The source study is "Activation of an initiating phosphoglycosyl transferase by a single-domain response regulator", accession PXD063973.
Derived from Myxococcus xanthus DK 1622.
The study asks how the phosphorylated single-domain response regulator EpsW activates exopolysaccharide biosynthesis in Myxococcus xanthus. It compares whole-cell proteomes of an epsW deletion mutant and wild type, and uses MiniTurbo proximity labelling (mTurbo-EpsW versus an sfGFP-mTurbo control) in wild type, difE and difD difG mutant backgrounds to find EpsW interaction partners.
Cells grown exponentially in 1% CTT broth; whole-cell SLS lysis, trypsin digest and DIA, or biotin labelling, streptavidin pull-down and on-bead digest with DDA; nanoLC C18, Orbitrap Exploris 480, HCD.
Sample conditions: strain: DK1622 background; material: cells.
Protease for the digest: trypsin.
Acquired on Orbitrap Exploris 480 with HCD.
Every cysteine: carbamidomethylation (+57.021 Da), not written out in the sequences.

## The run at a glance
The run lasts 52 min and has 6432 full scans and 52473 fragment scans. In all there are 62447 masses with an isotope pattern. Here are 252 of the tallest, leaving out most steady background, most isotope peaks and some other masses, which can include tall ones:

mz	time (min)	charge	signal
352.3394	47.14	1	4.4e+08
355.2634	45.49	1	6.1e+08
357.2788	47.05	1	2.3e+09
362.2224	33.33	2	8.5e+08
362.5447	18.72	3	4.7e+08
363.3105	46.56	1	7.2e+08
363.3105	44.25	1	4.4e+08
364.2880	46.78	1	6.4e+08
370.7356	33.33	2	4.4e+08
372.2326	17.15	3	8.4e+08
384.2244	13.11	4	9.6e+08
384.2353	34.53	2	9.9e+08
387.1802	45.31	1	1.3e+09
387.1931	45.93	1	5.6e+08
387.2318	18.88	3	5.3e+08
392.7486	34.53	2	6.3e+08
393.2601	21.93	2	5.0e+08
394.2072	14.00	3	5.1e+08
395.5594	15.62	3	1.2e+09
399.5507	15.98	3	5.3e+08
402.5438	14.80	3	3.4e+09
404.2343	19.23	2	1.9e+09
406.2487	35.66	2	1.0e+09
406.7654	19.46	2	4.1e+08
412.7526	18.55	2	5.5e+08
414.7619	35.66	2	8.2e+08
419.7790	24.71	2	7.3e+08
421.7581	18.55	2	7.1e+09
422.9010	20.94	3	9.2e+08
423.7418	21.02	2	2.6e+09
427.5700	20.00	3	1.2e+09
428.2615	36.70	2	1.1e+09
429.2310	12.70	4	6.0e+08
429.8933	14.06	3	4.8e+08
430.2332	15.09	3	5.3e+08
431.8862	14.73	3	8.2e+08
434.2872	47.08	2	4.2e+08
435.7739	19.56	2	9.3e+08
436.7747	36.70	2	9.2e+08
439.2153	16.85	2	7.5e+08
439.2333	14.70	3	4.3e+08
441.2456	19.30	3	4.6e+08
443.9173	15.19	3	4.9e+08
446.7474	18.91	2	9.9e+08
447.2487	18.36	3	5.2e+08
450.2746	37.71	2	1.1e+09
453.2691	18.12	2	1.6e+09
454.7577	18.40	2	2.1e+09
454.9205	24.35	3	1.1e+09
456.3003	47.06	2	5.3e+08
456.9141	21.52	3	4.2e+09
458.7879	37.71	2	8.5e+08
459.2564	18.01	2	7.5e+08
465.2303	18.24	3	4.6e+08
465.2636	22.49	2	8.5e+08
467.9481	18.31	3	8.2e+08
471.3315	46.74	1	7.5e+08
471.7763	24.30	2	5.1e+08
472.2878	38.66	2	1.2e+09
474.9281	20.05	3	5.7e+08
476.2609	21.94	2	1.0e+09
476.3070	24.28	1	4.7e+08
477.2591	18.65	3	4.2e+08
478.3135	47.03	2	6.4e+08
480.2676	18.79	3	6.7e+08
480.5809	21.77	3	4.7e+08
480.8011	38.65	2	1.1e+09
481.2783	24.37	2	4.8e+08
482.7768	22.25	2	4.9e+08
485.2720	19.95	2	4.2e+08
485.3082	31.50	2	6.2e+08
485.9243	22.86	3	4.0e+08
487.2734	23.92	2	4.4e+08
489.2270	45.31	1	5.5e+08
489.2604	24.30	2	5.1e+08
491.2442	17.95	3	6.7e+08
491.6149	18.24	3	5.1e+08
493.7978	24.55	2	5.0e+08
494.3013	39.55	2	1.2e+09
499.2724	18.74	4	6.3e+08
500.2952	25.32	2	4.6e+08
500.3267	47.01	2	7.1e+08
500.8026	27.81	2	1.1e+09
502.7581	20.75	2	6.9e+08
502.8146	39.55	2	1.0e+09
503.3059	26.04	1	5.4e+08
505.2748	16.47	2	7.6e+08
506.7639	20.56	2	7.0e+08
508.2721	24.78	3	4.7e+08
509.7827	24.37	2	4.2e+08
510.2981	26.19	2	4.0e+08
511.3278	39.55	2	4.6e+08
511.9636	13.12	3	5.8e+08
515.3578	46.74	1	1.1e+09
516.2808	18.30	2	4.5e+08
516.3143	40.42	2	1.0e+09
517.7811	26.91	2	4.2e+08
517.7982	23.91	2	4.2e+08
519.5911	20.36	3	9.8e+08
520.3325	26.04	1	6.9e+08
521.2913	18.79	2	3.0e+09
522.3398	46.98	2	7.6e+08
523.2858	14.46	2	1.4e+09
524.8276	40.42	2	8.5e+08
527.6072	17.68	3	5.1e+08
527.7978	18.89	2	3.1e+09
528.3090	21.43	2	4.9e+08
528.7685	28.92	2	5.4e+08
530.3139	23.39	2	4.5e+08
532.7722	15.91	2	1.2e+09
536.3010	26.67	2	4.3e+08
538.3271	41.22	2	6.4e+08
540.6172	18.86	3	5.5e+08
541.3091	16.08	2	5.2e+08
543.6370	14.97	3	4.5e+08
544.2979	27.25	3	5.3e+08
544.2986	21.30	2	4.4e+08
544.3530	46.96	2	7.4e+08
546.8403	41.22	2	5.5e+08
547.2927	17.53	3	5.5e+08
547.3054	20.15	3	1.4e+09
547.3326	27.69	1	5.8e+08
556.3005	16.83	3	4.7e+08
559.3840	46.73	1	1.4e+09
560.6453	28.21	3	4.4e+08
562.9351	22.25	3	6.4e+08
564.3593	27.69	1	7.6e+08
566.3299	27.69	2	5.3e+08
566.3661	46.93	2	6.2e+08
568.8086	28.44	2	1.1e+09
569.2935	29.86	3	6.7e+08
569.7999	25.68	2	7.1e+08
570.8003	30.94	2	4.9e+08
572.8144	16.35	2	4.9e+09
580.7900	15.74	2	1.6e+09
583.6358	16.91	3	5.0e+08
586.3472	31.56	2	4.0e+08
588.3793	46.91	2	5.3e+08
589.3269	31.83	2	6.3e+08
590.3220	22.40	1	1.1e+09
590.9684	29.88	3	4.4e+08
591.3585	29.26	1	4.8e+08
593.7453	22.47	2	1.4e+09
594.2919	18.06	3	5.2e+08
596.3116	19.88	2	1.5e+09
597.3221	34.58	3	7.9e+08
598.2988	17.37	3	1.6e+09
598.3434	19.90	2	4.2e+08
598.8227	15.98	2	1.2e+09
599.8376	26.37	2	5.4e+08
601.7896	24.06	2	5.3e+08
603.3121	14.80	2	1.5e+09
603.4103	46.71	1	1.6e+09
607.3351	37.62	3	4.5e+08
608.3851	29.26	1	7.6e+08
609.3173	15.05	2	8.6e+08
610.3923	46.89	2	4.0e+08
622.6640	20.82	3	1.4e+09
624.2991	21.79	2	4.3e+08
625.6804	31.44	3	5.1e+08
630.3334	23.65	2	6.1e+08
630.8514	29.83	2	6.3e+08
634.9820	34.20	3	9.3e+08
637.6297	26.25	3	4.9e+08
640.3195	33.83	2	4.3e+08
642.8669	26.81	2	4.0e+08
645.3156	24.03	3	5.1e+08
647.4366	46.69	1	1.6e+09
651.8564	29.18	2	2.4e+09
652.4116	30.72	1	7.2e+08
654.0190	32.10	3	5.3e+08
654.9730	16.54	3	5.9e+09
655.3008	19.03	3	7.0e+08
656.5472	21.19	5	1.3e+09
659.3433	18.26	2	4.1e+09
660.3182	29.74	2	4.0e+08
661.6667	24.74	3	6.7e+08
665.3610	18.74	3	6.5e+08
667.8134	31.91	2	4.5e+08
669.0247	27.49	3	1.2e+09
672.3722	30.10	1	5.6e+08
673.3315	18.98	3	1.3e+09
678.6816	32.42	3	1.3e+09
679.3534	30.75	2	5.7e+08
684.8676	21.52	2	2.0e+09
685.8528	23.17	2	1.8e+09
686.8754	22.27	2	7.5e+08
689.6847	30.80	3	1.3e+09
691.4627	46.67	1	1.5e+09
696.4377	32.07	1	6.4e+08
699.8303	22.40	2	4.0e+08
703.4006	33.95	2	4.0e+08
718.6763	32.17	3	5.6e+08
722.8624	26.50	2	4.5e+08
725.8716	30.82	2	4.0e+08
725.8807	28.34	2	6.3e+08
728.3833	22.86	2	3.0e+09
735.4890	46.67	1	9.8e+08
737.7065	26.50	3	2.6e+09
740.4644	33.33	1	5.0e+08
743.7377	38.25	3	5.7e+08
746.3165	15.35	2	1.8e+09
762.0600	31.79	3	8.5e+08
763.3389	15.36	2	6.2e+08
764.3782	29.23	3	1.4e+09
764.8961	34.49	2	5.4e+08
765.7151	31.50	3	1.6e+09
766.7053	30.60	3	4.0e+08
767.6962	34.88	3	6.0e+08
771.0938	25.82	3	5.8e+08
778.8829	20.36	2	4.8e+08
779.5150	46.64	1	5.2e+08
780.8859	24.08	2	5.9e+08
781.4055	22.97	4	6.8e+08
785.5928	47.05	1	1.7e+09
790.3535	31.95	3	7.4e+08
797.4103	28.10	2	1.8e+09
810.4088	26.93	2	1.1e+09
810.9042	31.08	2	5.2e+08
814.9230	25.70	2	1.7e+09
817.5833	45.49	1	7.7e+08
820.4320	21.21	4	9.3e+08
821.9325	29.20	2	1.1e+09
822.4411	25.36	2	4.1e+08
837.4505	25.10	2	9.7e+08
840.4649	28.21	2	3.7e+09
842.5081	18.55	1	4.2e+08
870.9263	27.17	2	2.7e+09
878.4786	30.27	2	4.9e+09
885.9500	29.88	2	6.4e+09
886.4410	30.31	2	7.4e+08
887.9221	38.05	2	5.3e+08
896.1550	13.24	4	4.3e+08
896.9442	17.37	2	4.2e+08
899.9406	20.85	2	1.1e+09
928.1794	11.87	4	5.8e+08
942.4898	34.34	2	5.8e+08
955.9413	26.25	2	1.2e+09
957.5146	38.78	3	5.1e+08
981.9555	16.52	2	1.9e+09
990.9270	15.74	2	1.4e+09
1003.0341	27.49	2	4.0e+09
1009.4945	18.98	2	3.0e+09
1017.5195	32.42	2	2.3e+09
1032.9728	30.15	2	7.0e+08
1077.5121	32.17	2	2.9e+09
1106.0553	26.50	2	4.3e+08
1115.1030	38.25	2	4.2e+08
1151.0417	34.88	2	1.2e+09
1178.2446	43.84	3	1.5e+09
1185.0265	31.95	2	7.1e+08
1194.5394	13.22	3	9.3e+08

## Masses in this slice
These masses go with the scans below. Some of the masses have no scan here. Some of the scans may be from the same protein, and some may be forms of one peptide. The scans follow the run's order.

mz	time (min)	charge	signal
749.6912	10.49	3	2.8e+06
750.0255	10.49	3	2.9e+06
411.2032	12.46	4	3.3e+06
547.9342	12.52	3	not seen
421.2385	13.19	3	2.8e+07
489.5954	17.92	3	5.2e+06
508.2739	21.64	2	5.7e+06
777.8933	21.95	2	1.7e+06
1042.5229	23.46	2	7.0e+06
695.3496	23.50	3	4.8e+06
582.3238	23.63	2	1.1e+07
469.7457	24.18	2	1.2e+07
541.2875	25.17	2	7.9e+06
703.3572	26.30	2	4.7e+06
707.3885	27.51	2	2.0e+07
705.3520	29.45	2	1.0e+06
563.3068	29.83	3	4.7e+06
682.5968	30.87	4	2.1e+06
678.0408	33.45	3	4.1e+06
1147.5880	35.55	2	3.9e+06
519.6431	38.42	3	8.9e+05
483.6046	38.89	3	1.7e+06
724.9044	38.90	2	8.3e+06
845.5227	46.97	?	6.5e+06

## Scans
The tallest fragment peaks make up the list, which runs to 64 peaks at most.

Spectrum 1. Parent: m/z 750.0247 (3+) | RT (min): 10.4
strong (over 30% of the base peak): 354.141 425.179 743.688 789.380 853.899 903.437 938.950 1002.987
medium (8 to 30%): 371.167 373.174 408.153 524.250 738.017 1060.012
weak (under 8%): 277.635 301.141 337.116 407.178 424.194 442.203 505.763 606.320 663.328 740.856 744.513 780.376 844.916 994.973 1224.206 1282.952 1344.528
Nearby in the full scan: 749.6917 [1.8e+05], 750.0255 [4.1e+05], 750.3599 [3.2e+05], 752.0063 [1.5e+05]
Candidate sequences:
* QNQAVEPSRPSSSGSEASVSSR with an M+1 precursor - fairly high, 90%
From: AMIN domain-containing protein (MXAN_2707, Q1D8U9)
Ion assignments:
354.141	b3-NH3
371.167	b3
424.194	b4-H2O
425.179	b4-NH3
442.203	b4
505.763	b9^2
524.250	b5-NH3
606.320	y6
740.856	y15^2
743.688	precursor-H2O^3
780.376	y16-H2O^2
789.380	y16^2
853.899	y17^2
903.437	y18^2
938.950	y19^2
1002.987	y20^2
1060.012	y21^2

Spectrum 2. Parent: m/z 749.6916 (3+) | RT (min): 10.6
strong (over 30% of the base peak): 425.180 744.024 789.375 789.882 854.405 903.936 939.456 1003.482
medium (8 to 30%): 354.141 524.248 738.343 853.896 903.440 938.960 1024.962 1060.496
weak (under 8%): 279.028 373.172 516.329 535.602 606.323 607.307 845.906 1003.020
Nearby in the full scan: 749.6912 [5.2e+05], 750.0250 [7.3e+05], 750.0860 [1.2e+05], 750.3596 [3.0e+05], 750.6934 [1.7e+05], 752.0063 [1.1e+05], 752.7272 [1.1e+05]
Candidate sequences:
* QNQAVEPSRPSSSGSEASVSSR - fairly high, 90%
From: AMIN domain-containing protein (MXAN_2707, Q1D8U9)
Ion assignments:
354.141	b3-NH3
425.180	b4-NH3
524.248	b5-NH3
606.323	y6
744.024	precursor-NH3^3
789.375	y16^2
853.896	y17^2
854.405	b8
903.440	y18^2
938.960	y19^2

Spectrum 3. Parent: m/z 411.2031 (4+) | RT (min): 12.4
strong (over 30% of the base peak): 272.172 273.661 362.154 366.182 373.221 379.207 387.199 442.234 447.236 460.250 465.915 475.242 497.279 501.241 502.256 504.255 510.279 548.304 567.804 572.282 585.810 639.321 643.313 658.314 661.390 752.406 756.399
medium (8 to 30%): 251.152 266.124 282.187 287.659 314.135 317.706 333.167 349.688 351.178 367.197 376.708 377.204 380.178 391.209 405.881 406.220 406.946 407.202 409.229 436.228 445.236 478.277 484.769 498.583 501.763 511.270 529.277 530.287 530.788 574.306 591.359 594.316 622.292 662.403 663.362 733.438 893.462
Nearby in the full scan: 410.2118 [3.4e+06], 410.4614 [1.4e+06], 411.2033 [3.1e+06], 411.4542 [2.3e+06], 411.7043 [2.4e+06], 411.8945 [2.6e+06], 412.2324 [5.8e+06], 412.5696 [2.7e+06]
Candidate sequences:
* MDAHQGLHIETHPR - high, 99%
From: Glucose-6-phosphate 1-dehydrogenase (zwf, Q1DDQ9)
Ion assignments:
272.172	y2
349.688	y12^4
376.708	y6^2
406.946	precursor-NH3^4
409.229	y3
436.228	y7-H2O^2
442.234	y11^3
445.236	y7^2
465.915	y12^3
504.255	y13^3
510.279	y4
530.287	y9^2
530.788	y9^2 M+1
585.810	y10-NH3^2
594.316	y10^2
622.292	y5-NH3
639.321	y5
752.406	y6

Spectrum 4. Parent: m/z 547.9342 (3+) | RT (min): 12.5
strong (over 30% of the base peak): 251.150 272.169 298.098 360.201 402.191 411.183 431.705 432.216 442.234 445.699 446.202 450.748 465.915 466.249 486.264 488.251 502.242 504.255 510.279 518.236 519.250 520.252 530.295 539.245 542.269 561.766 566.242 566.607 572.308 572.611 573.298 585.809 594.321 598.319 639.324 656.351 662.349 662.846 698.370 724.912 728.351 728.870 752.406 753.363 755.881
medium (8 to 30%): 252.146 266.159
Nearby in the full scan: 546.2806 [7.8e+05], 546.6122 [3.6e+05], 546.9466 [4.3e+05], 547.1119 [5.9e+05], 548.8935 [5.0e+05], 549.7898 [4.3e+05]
The same neutral mass as scan 3, at another charge and at about the same time. The peaks in common include scan 3's y4, y5, y6, y9^2, y10^2, y11^3, y12^3 and y13^3.
Candidate sequences:
* MDAHQGLHIETHPR - high, 99%
From: Glucose-6-phosphate 1-dehydrogenase (zwf, Q1DDQ9)
Ion assignments:
272.169	y2
442.234	y11^3
445.699	b8^2
465.915	y12^3
466.249	y12^3 M+1
502.242	b9^2
504.255	y13^3
510.279	y4
530.295	y9^2
542.269	precursor-NH3^3
585.809	y10-NH3^2
594.321	y10^2
639.324	y5
662.846	y11^2
698.370	y12^2
752.406	y6
755.881	y13^2

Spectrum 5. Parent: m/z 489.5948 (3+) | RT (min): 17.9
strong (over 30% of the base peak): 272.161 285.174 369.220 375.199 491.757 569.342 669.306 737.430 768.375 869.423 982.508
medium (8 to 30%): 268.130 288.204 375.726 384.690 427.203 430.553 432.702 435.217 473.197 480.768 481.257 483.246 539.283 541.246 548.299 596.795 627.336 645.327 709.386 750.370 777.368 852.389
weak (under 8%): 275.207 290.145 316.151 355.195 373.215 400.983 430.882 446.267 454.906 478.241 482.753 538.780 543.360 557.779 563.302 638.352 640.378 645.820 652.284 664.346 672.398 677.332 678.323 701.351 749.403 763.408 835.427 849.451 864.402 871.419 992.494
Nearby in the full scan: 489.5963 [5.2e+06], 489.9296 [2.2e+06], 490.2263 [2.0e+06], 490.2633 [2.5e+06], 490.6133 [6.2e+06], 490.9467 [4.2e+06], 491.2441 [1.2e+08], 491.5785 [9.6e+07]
Candidate sequences:
* NVSAIITVQNHDR - high, 99%
From: Uncharacterized protein (MXAN_6254, Q1CYZ0)
Ion assignments:
272.161	int. SAI
290.145	y2
384.690	y6^2
427.203	y3
435.217	y7^2
482.753	y8-H2O^2
483.246	y8-NH3^2
491.757	y8^2
541.246	y4
548.299	y9^2
627.336	y11^2
652.284	y5-NH3
669.306	y5
750.370	y6-H2O
768.375	y6
852.389	y7-NH3
869.423	y7
982.508	y8

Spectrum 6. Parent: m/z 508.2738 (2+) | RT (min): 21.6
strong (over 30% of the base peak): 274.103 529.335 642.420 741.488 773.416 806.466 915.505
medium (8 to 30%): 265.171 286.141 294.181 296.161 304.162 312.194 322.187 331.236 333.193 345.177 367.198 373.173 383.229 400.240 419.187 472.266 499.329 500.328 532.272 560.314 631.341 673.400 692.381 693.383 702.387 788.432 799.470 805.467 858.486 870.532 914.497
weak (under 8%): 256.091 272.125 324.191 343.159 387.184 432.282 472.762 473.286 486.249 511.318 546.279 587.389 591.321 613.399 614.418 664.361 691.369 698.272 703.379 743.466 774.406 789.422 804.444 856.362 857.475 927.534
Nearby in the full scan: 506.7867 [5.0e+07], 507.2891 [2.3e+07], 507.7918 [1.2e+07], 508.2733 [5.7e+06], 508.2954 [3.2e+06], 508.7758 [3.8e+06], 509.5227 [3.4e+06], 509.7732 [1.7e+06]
Candidate sequences:
* ELAAVLDER - fairly high, 90%
From: Glucose-6-phosphate 1-dehydrogenase (zwf, Q1DDQ9)
Ion assignments:
296.161	b3-H2O
304.162	y2
367.198	b4-H2O
419.187	y3
532.272	y4
631.341	y5
773.416	y7

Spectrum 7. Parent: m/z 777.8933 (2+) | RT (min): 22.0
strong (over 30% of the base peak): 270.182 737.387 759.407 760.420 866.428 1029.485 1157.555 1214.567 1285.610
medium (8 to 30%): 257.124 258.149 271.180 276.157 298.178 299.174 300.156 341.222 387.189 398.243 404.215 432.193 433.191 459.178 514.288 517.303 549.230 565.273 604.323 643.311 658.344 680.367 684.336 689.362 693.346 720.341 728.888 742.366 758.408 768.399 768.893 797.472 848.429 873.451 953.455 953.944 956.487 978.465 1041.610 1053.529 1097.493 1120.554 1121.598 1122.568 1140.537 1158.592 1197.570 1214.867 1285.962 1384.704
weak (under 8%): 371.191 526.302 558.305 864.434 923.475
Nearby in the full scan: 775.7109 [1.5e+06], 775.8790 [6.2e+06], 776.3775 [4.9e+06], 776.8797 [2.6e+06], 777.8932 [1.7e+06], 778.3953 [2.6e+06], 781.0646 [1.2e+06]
Candidate sequences:
* AVVAGQYEGYLQEK - high, 99%
From: Glucose-6-phosphate 1-dehydrogenase (zwf, Q1DDQ9)
Ion assignments:
257.124	int. AGQ
258.149	y2-H2O
270.182	b3
276.157	y2
341.222	b4
387.189	y3-NH3
398.243	b5
404.215	y3
517.303	y4
526.302	b6
643.311	y11^2
680.367	y5
684.336	y12-NH3^2
689.362	b7
737.387	y6
742.366	y13^2
768.893	precursor-H2O^2
848.429	y7-H2O
866.428	y7
1029.485	y8
1140.537	y9-NH3
1157.555	y9
1197.570	y10-NH3
1214.567	y10
1285.610	y11
1384.704	y12

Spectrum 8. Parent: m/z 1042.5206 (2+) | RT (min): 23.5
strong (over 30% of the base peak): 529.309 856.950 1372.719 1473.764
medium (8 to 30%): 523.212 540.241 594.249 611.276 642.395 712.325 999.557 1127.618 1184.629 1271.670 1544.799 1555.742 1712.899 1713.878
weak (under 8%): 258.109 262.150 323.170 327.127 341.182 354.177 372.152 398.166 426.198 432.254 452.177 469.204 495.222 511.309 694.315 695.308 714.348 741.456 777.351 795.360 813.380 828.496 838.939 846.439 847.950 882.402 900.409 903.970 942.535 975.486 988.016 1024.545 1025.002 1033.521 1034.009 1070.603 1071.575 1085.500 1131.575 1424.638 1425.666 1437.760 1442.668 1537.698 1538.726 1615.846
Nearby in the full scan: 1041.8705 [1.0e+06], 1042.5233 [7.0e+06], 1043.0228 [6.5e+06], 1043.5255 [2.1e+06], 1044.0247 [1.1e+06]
Candidate sequences:
* ADANPAATTSGGAGNSVLPGLSR - high, 99%
From: GTP pyrophosphokinase (relA, O52177)
Ion assignments:
258.109	b3
262.150	y2
341.182	int. PAAT
354.177	int. ANPA
372.152	b4
398.166	int. DANP
432.254	y4
452.177	b5-NH3
469.204	b5
523.212	b6-NH3
529.309	y5
540.241	b6
594.249	b7-NH3
611.276	b7
642.395	y6
694.315	b8-H2O
695.308	b8-NH3
712.325	b8
741.456	y7
795.360	b9-H2O
813.380	b9
828.496	y8
847.950	y19-H2O^2
856.950	y19^2
882.402	b10-H2O
900.409	b10
942.535	y9
999.557	y10
1033.521	precursor-H2O^2
1034.009	precursor-NH3^2
1070.603	y11
1085.500	b13
1127.618	y12
1184.629	y13
1271.670	y14
1372.719	y15
1424.638	b17-H2O
1442.668	b17
1473.764	y16
1538.726	b18-NH3
1544.799	y17
1555.742	b18
1615.846	y18
1712.899	y19

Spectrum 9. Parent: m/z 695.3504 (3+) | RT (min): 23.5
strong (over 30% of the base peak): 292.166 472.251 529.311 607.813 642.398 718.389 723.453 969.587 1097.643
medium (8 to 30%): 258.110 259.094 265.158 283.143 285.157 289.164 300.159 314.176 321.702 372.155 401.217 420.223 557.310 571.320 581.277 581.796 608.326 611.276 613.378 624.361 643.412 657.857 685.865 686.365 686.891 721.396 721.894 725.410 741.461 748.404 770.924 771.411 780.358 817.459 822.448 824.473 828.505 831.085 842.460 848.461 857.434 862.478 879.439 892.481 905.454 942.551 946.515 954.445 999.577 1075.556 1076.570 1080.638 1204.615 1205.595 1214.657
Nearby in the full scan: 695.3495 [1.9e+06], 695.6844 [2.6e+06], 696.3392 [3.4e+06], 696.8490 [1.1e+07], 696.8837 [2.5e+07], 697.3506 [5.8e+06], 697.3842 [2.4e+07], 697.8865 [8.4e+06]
The same neutral mass as scan 8, at another charge and at about the same time. Shared peaks include that scan's b4, b7, y5, y6, y7, y8, y9 and y10.
Candidate sequences:
* ADANPAATTSGGAGNSVLPGLSR - fairly high, 90%
From: GTP pyrophosphokinase (relA, O52177)
Ion assignments:
258.110	b3
265.158	y5^2
283.143	int. ANP
321.702	y6^2
372.155	b4
529.311	y5
611.276	b7
642.398	y6
723.453	y7-H2O
741.461	y7
828.505	y8
905.454	y20-NH3^2
942.551	y9
999.577	y10

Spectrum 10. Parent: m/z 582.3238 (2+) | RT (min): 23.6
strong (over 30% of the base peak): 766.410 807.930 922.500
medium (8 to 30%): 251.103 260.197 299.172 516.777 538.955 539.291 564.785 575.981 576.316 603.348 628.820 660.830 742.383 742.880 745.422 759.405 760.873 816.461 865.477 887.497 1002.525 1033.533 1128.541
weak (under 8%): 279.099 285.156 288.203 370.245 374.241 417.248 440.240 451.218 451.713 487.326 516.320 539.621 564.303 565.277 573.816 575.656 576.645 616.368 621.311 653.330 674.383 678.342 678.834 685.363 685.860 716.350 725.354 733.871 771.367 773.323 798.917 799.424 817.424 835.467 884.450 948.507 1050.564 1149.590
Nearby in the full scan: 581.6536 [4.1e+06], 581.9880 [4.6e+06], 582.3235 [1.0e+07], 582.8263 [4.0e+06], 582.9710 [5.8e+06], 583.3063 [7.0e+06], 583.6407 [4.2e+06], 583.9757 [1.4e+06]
Candidate sequences:
* LQGVYSVERI - high, 99%
From: GTP pyrophosphokinase (relA, O52177)
Ion assignments:
285.156	int. QGV
288.203	y2
299.172	b3
417.248	y3
516.320	y4
516.777	b9^2
573.816	precursor-NH3^2
603.348	y5
766.410	y6
865.477	y7
922.500	y8
1033.533	y9-NH3
1050.564	y9

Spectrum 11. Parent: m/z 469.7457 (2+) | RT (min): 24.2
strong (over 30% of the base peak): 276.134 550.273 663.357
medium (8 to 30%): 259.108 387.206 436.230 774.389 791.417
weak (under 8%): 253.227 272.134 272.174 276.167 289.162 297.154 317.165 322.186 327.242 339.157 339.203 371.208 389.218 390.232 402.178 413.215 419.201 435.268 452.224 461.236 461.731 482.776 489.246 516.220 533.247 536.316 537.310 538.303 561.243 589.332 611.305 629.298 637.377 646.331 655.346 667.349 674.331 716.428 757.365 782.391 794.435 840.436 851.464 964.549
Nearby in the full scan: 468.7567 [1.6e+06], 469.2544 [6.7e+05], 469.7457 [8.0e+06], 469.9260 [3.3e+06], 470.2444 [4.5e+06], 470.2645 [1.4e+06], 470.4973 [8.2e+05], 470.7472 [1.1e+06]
Candidate sequences:
* FQLNFNR - high, 99%
From: GTP pyrophosphokinase (relA, O52177)
Ion assignments:
259.108	b2-NH3
272.134	y2-NH3
276.134	b2
289.162	y2
371.208	b3-H2O
389.218	b3
419.201	y3-NH3
436.230	y3
461.236	precursor-NH3^2
489.246	int. LNFN
533.247	y4-NH3
550.273	y4
646.331	y5-NH3
663.357	y5
774.389	y6-NH3
791.417	y6
Likely also present: VMGGVLGGTVFKDK, 3+, precursor 469.93. Ions: y3 390.232, y7 794.435, y8 851.464, y9 964.549

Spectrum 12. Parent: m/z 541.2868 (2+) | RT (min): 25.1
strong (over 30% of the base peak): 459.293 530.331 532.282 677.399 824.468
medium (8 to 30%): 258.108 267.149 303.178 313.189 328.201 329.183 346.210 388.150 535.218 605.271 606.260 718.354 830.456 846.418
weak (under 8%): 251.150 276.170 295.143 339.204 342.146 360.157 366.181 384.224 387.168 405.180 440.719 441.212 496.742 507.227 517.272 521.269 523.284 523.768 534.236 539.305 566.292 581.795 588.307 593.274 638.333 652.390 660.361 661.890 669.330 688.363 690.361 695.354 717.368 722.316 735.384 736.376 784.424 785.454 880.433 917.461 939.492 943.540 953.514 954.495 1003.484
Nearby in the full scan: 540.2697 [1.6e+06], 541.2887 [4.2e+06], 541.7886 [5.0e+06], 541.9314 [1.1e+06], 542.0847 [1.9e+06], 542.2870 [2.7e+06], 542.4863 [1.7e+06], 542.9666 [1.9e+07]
Candidate sequences:
* QEFFALQAK - high, 99%
From: GTP pyrophosphokinase (relA, O52177)
Ion assignments:
258.108	b2
267.149	int. FF-CO
295.143	int. FF
313.189	int. ALQ
328.201	y3-H2O
329.183	y3-NH3
339.204	y6^2
346.210	y3
366.181	int. FFA
384.224	int. ALQA
387.168	b3-H2O
388.150	b3-NH3
405.180	b3
459.293	y4
530.331	y5
532.282	precursor-H2O^2
534.236	b4-H2O
535.218	b4-NH3
605.271	b5-H2O
606.260	b5-NH3
677.399	y6
718.354	b6-H2O
824.468	y7
846.418	b7-H2O
917.461	b8-H2O
953.514	y8

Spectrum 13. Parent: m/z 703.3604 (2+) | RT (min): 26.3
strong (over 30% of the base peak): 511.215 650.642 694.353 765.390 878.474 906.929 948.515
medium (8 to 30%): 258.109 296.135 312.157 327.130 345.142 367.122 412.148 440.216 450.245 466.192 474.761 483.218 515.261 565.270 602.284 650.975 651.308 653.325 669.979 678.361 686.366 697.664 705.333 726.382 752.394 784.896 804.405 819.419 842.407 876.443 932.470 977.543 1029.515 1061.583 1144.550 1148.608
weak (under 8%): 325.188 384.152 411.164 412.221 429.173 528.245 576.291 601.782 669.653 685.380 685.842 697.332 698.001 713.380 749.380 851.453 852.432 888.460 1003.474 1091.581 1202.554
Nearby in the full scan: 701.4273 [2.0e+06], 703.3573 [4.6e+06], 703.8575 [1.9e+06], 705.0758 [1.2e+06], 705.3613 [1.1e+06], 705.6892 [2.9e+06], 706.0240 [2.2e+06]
Candidate sequences:
* QEGNVISLDFQR - high, 99%
From: AMIN domain-containing protein (MXAN_2707, Q1D8U9)
Ion assignments:
258.109	b2
411.164	b4-H2O
412.148	b4-NH3
429.173	b4
450.245	y3
511.215	b5-NH3
528.245	b5
565.270	y4
678.361	y5
694.353	precursor-H2O^2
765.390	y6
878.474	y7
977.543	y8
1091.581	y9
1148.608	y10

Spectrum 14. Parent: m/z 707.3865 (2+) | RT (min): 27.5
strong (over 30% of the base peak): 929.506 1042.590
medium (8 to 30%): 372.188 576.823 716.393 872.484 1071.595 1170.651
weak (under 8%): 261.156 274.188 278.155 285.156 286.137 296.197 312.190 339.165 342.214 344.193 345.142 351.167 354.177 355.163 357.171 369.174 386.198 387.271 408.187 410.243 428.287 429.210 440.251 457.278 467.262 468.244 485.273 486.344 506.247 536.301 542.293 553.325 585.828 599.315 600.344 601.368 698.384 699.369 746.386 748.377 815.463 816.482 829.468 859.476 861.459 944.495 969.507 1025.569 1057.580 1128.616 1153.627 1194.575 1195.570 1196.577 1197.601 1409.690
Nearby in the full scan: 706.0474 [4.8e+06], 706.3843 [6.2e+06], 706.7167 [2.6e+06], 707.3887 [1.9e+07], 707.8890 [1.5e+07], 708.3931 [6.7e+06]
Candidate sequences:
* SGVQIGGVDDVLVR - high, 99%
From: GTP pyrophosphokinase (relA, O52177)
Ion assignments:
274.188	y2
285.156	int. GVQ
344.193	a4
354.177	b4-H2O
355.163	b4-NH3
372.188	b4
387.271	y3
457.278	a5
467.262	b5-H2O
468.244	b5-NH3
485.273	b5
486.344	y4
542.293	b6
576.823	y11-H2O^2
585.828	y11^2
599.315	b7
601.368	y5
698.384	b8
699.369	y6-NH3
716.393	y6
815.463	y7
872.484	y8
929.506	y9
1025.569	y10-NH3
1042.590	y10
1153.627	y11-NH3
1170.651	y11

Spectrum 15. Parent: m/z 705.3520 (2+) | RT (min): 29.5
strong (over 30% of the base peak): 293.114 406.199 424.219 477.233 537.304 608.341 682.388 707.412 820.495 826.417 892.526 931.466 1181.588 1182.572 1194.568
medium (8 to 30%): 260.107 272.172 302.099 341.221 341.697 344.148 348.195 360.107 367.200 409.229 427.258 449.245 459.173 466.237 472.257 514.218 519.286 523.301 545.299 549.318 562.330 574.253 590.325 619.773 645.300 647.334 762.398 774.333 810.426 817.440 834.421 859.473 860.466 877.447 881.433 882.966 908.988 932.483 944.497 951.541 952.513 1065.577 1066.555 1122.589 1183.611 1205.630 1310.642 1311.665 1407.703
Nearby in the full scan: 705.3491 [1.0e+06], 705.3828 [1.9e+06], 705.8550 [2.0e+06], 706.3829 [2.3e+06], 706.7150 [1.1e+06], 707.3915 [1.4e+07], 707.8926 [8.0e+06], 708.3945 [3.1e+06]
Candidate sequences:
* VEDDMLVAIGYGK - high, 99%
From: GTP pyrophosphokinase (relA, O52177)
Ion assignments:
341.221	int. VAIG
344.148	b3
360.107	int. EDD
367.200	y3
424.219	y4
459.173	b4
537.304	y5
608.341	y6
707.412	y7
820.495	y8
951.541	y9
1066.555	y10
1181.588	y11
1310.642	y12

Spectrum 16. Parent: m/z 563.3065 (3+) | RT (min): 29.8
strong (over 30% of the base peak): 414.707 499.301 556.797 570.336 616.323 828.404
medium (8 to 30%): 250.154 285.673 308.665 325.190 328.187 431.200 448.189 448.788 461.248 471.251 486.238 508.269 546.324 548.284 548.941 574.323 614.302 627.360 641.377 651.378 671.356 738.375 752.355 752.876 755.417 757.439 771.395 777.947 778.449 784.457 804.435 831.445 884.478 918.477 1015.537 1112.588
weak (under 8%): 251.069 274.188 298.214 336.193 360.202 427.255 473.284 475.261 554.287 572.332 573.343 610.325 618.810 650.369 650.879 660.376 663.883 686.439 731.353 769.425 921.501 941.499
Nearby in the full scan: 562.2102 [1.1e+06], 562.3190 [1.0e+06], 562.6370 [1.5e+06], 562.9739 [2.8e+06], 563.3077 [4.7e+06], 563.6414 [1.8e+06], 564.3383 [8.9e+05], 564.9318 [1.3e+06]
Candidate sequences:
* IAQETLDIYAPLANR - fairly high, 90%
From: GTP pyrophosphokinase (relA, O52177)
Ion assignments:
285.673	y5^2
360.202	y3
473.284	y4
508.269	y9-NH3^2
570.336	y5
641.377	y6
771.395	b7
804.435	y7
884.478	b8
1015.537	y9-NH3

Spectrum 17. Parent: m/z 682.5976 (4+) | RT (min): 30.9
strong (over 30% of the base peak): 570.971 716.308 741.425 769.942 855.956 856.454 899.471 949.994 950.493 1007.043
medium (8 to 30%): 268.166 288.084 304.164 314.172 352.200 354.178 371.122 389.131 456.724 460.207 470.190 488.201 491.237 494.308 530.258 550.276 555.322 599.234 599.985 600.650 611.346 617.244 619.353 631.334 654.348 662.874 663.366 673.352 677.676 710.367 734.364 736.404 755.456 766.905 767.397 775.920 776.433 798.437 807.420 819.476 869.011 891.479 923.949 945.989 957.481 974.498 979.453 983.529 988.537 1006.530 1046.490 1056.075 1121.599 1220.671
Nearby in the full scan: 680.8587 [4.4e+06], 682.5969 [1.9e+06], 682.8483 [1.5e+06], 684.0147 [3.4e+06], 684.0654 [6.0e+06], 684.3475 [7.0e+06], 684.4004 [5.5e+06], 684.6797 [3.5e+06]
Candidate sequences:
* N[Deamidated]GDTVEVLTSPQQHPSKDWLTFVK - fairly high, 85%
From: GTP pyrophosphokinase (relA, O52177)
Ion assignments:
288.084	b3
354.178	int. PQQ
371.122	b4-H2O
389.131	b4
460.207	a5
470.190	b5-H2O
488.201	b5
491.237	int. PQQH
570.971	y14^3
599.234	b6-H2O
599.985	y15^3
617.244	b6
716.308	b7
776.433	y6-NH3
807.420	y13^2
855.956	y14^2
856.454	y14^2 M+1
899.471	y15^2
949.994	y16^2
950.493	y16^2 M+1
1006.530	y17^2
1056.075	y18^2
1220.671	y10

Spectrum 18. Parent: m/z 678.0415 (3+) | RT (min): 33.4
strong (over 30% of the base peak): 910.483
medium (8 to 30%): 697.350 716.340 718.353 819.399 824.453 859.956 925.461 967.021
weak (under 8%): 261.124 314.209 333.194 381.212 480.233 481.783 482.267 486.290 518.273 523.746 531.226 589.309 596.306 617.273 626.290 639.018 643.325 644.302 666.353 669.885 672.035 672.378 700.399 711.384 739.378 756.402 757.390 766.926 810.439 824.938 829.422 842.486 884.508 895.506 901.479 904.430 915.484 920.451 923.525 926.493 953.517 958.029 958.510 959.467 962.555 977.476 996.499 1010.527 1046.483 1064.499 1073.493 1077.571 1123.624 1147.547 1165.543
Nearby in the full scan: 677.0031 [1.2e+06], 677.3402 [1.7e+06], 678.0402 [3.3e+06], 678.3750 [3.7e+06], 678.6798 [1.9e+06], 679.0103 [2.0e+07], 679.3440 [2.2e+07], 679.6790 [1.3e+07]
Candidate sequences:
* VLTADRPGLLADITNTFSK - high, 99%
From: GTP pyrophosphokinase (relA, O52177)
Ion assignments:
314.209	b3
381.212	y3
482.267	y4
596.306	y5
672.035	precursor-H2O^3
697.350	y6
766.926	y14^2
810.439	b8
859.956	y16^2
901.479	y17-H2O^2
910.483	y17^2
923.525	b9
925.461	y8
958.029	y18-H2O^2
958.510	y18-NH3^2
967.021	y18^2
996.499	y9

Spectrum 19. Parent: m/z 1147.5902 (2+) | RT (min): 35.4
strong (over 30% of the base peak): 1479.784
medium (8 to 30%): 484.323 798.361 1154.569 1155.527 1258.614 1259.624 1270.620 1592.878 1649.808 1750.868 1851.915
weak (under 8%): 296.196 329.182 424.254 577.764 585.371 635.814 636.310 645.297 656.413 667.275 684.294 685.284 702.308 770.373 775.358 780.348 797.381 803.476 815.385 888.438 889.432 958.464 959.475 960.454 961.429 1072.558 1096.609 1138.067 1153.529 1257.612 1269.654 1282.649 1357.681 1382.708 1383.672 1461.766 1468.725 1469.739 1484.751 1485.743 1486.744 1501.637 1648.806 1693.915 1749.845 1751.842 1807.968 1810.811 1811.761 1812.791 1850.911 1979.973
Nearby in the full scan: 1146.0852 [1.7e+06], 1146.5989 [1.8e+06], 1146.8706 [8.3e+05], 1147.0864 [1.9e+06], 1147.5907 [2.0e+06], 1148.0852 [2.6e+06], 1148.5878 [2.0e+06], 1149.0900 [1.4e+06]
Candidate sequences:
* VDASNNTLPLDTSYFATPVLR - high, 99%
From: AMIN domain-containing protein (MXAN_2707, Q1D8U9)
Ion assignments:
329.182	int. NTL
484.323	y4
585.371	y5
656.413	y6
684.294	b7-H2O
685.284	b7-NH3
702.308	b7
797.381	b8-H2O
798.361	b8-NH3
803.476	y7
815.385	b8
1269.654	y11
1382.708	y12
1461.766	y13-H2O
1479.784	y13
1592.878	y14
1693.915	y15
1807.968	y16

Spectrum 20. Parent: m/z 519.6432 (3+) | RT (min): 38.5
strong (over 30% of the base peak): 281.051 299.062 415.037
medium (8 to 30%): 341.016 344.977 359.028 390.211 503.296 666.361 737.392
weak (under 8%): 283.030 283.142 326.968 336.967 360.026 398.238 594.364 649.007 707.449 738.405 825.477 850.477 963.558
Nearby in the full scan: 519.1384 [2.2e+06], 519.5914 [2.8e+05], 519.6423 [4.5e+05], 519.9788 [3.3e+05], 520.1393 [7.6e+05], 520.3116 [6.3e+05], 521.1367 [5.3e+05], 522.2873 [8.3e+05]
Candidate sequences:
* IVNAPVLLAYLSQR - high, 99%
From: Uncharacterized protein (MXAN_6254, Q1CYZ0)
Ion assignments:
390.211	y3
398.238	b4
503.296	y4
594.364	b6
666.361	y5
707.449	b7
737.392	y6
850.477	y7
963.558	y8

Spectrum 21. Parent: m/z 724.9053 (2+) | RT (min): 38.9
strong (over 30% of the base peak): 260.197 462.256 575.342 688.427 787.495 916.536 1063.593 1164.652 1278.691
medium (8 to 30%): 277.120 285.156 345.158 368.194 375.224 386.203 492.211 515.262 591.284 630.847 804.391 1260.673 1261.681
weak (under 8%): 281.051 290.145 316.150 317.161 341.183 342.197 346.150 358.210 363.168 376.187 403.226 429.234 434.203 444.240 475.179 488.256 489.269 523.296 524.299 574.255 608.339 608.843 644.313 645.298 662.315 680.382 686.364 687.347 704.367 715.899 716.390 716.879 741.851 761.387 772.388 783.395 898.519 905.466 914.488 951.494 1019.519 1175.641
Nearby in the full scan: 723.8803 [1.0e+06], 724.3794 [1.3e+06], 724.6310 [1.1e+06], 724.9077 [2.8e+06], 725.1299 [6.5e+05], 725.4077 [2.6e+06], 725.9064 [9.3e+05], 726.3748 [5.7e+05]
Candidate sequences:
* AVNTFEVIISDLK - high, 99%
From: GTP pyrophosphokinase (relA, O52177)
Ion assignments:
260.197	y2
277.120	int. FE
285.156	b3
316.150	int. ISD
345.158	int. NTF-H2O
358.210	a4
363.168	int. NTF
368.194	b4-H2O
375.224	y3
376.187	int. FEV
386.203	b4
429.234	int. IISD
462.256	y4
489.269	int. FEVI
492.211	int. NTFE
515.262	b5-H2O
523.296	y9-H2O^2
575.342	y5
630.847	y11-H2O^2
662.315	b6
680.382	y12-H2O^2
688.427	y6
715.899	precursor-H2O^2
716.390	precursor-NH3^2
761.387	b7
787.495	y7
898.519	y8-H2O
916.536	y8
1164.652	y10
1260.673	y11-H2O
1261.681	y11-H2O M+1
1278.691	y11

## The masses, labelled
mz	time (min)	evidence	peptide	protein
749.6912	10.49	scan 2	QNQAVEPSRPSSSGSEASVSSR	AMIN domain-containing protein (Q1D8U9)
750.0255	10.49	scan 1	QNQAVEPSRPSSSGSEASVSSR with an M+1 precursor	AMIN domain-containing protein (Q1D8U9)
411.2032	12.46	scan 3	MDAHQGLHIETHPR	zwf
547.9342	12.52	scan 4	MDAHQGLHIETHPR	zwf
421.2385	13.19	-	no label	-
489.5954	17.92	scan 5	NVSAIITVQNHDR	Uncharacterized protein (Q1CYZ0)
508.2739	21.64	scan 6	ELAAVLDER	zwf
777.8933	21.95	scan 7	AVVAGQYEGYLQEK	zwf
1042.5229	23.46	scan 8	ADANPAATTSGGAGNSVLPGLSR	relA
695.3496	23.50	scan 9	ADANPAATTSGGAGNSVLPGLSR	relA
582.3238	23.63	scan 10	LQGVYSVERI	relA
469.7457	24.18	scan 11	FQLNFNR	relA
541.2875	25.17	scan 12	QEFFALQAK	relA
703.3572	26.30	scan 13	QEGNVISLDFQR	AMIN domain-containing protein (Q1D8U9)
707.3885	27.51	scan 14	SGVQIGGVDDVLVR	relA
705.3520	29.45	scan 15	VEDDMLVAIGYGK	relA
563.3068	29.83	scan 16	IAQETLDIYAPLANR	relA
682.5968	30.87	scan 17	N[Deamidated]GDTVEVLTSPQQHPSKDWLTFVK	relA
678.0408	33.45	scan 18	VLTADRPGLLADITNTFSK	relA
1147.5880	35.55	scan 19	VDASNNTLPLDTSYFATPVLR	AMIN domain-containing protein (Q1D8U9)
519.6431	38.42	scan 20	IVNAPVLLAYLSQR	Uncharacterized protein (Q1CYZ0)
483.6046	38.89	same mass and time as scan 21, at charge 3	AVNTFEVIISDLK	relA
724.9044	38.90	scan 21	AVNTFEVIISDLK	relA
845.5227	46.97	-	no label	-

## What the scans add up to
- Scans 1, 2, 13 and 19: 3 peptides of AMIN domain-containing protein (MXAN_2707, Q1D8U9). These scans cover residues 371-392, 438-458 and 484-495 of its 498 residues.
- Scans 3, 4, 6 and 7: 3 peptides of Glucose-6-phosphate 1-dehydrogenase (zwf, Q1DDQ9). These scans cover residues 1-14, 195-203 and 315-328 of its 514 residues.
- Scans 5 and 20: 2 peptides of Uncharacterized protein (MXAN_6254, Q1CYZ0). These scans cover residues 116-128 and 235-248 of its 251 residues.
- Scans 8, 9, 10, 11, 12, 14, 15, 16, 17, 18 and 21: 10 peptides of GTP pyrophosphokinase (relA, O52177). These scans cover residues 179-193, 214-222, 459-482, 517-523, 541-553, 578-600, 615-628, 688-706, 724-736 and 748-757 of its 757 residues.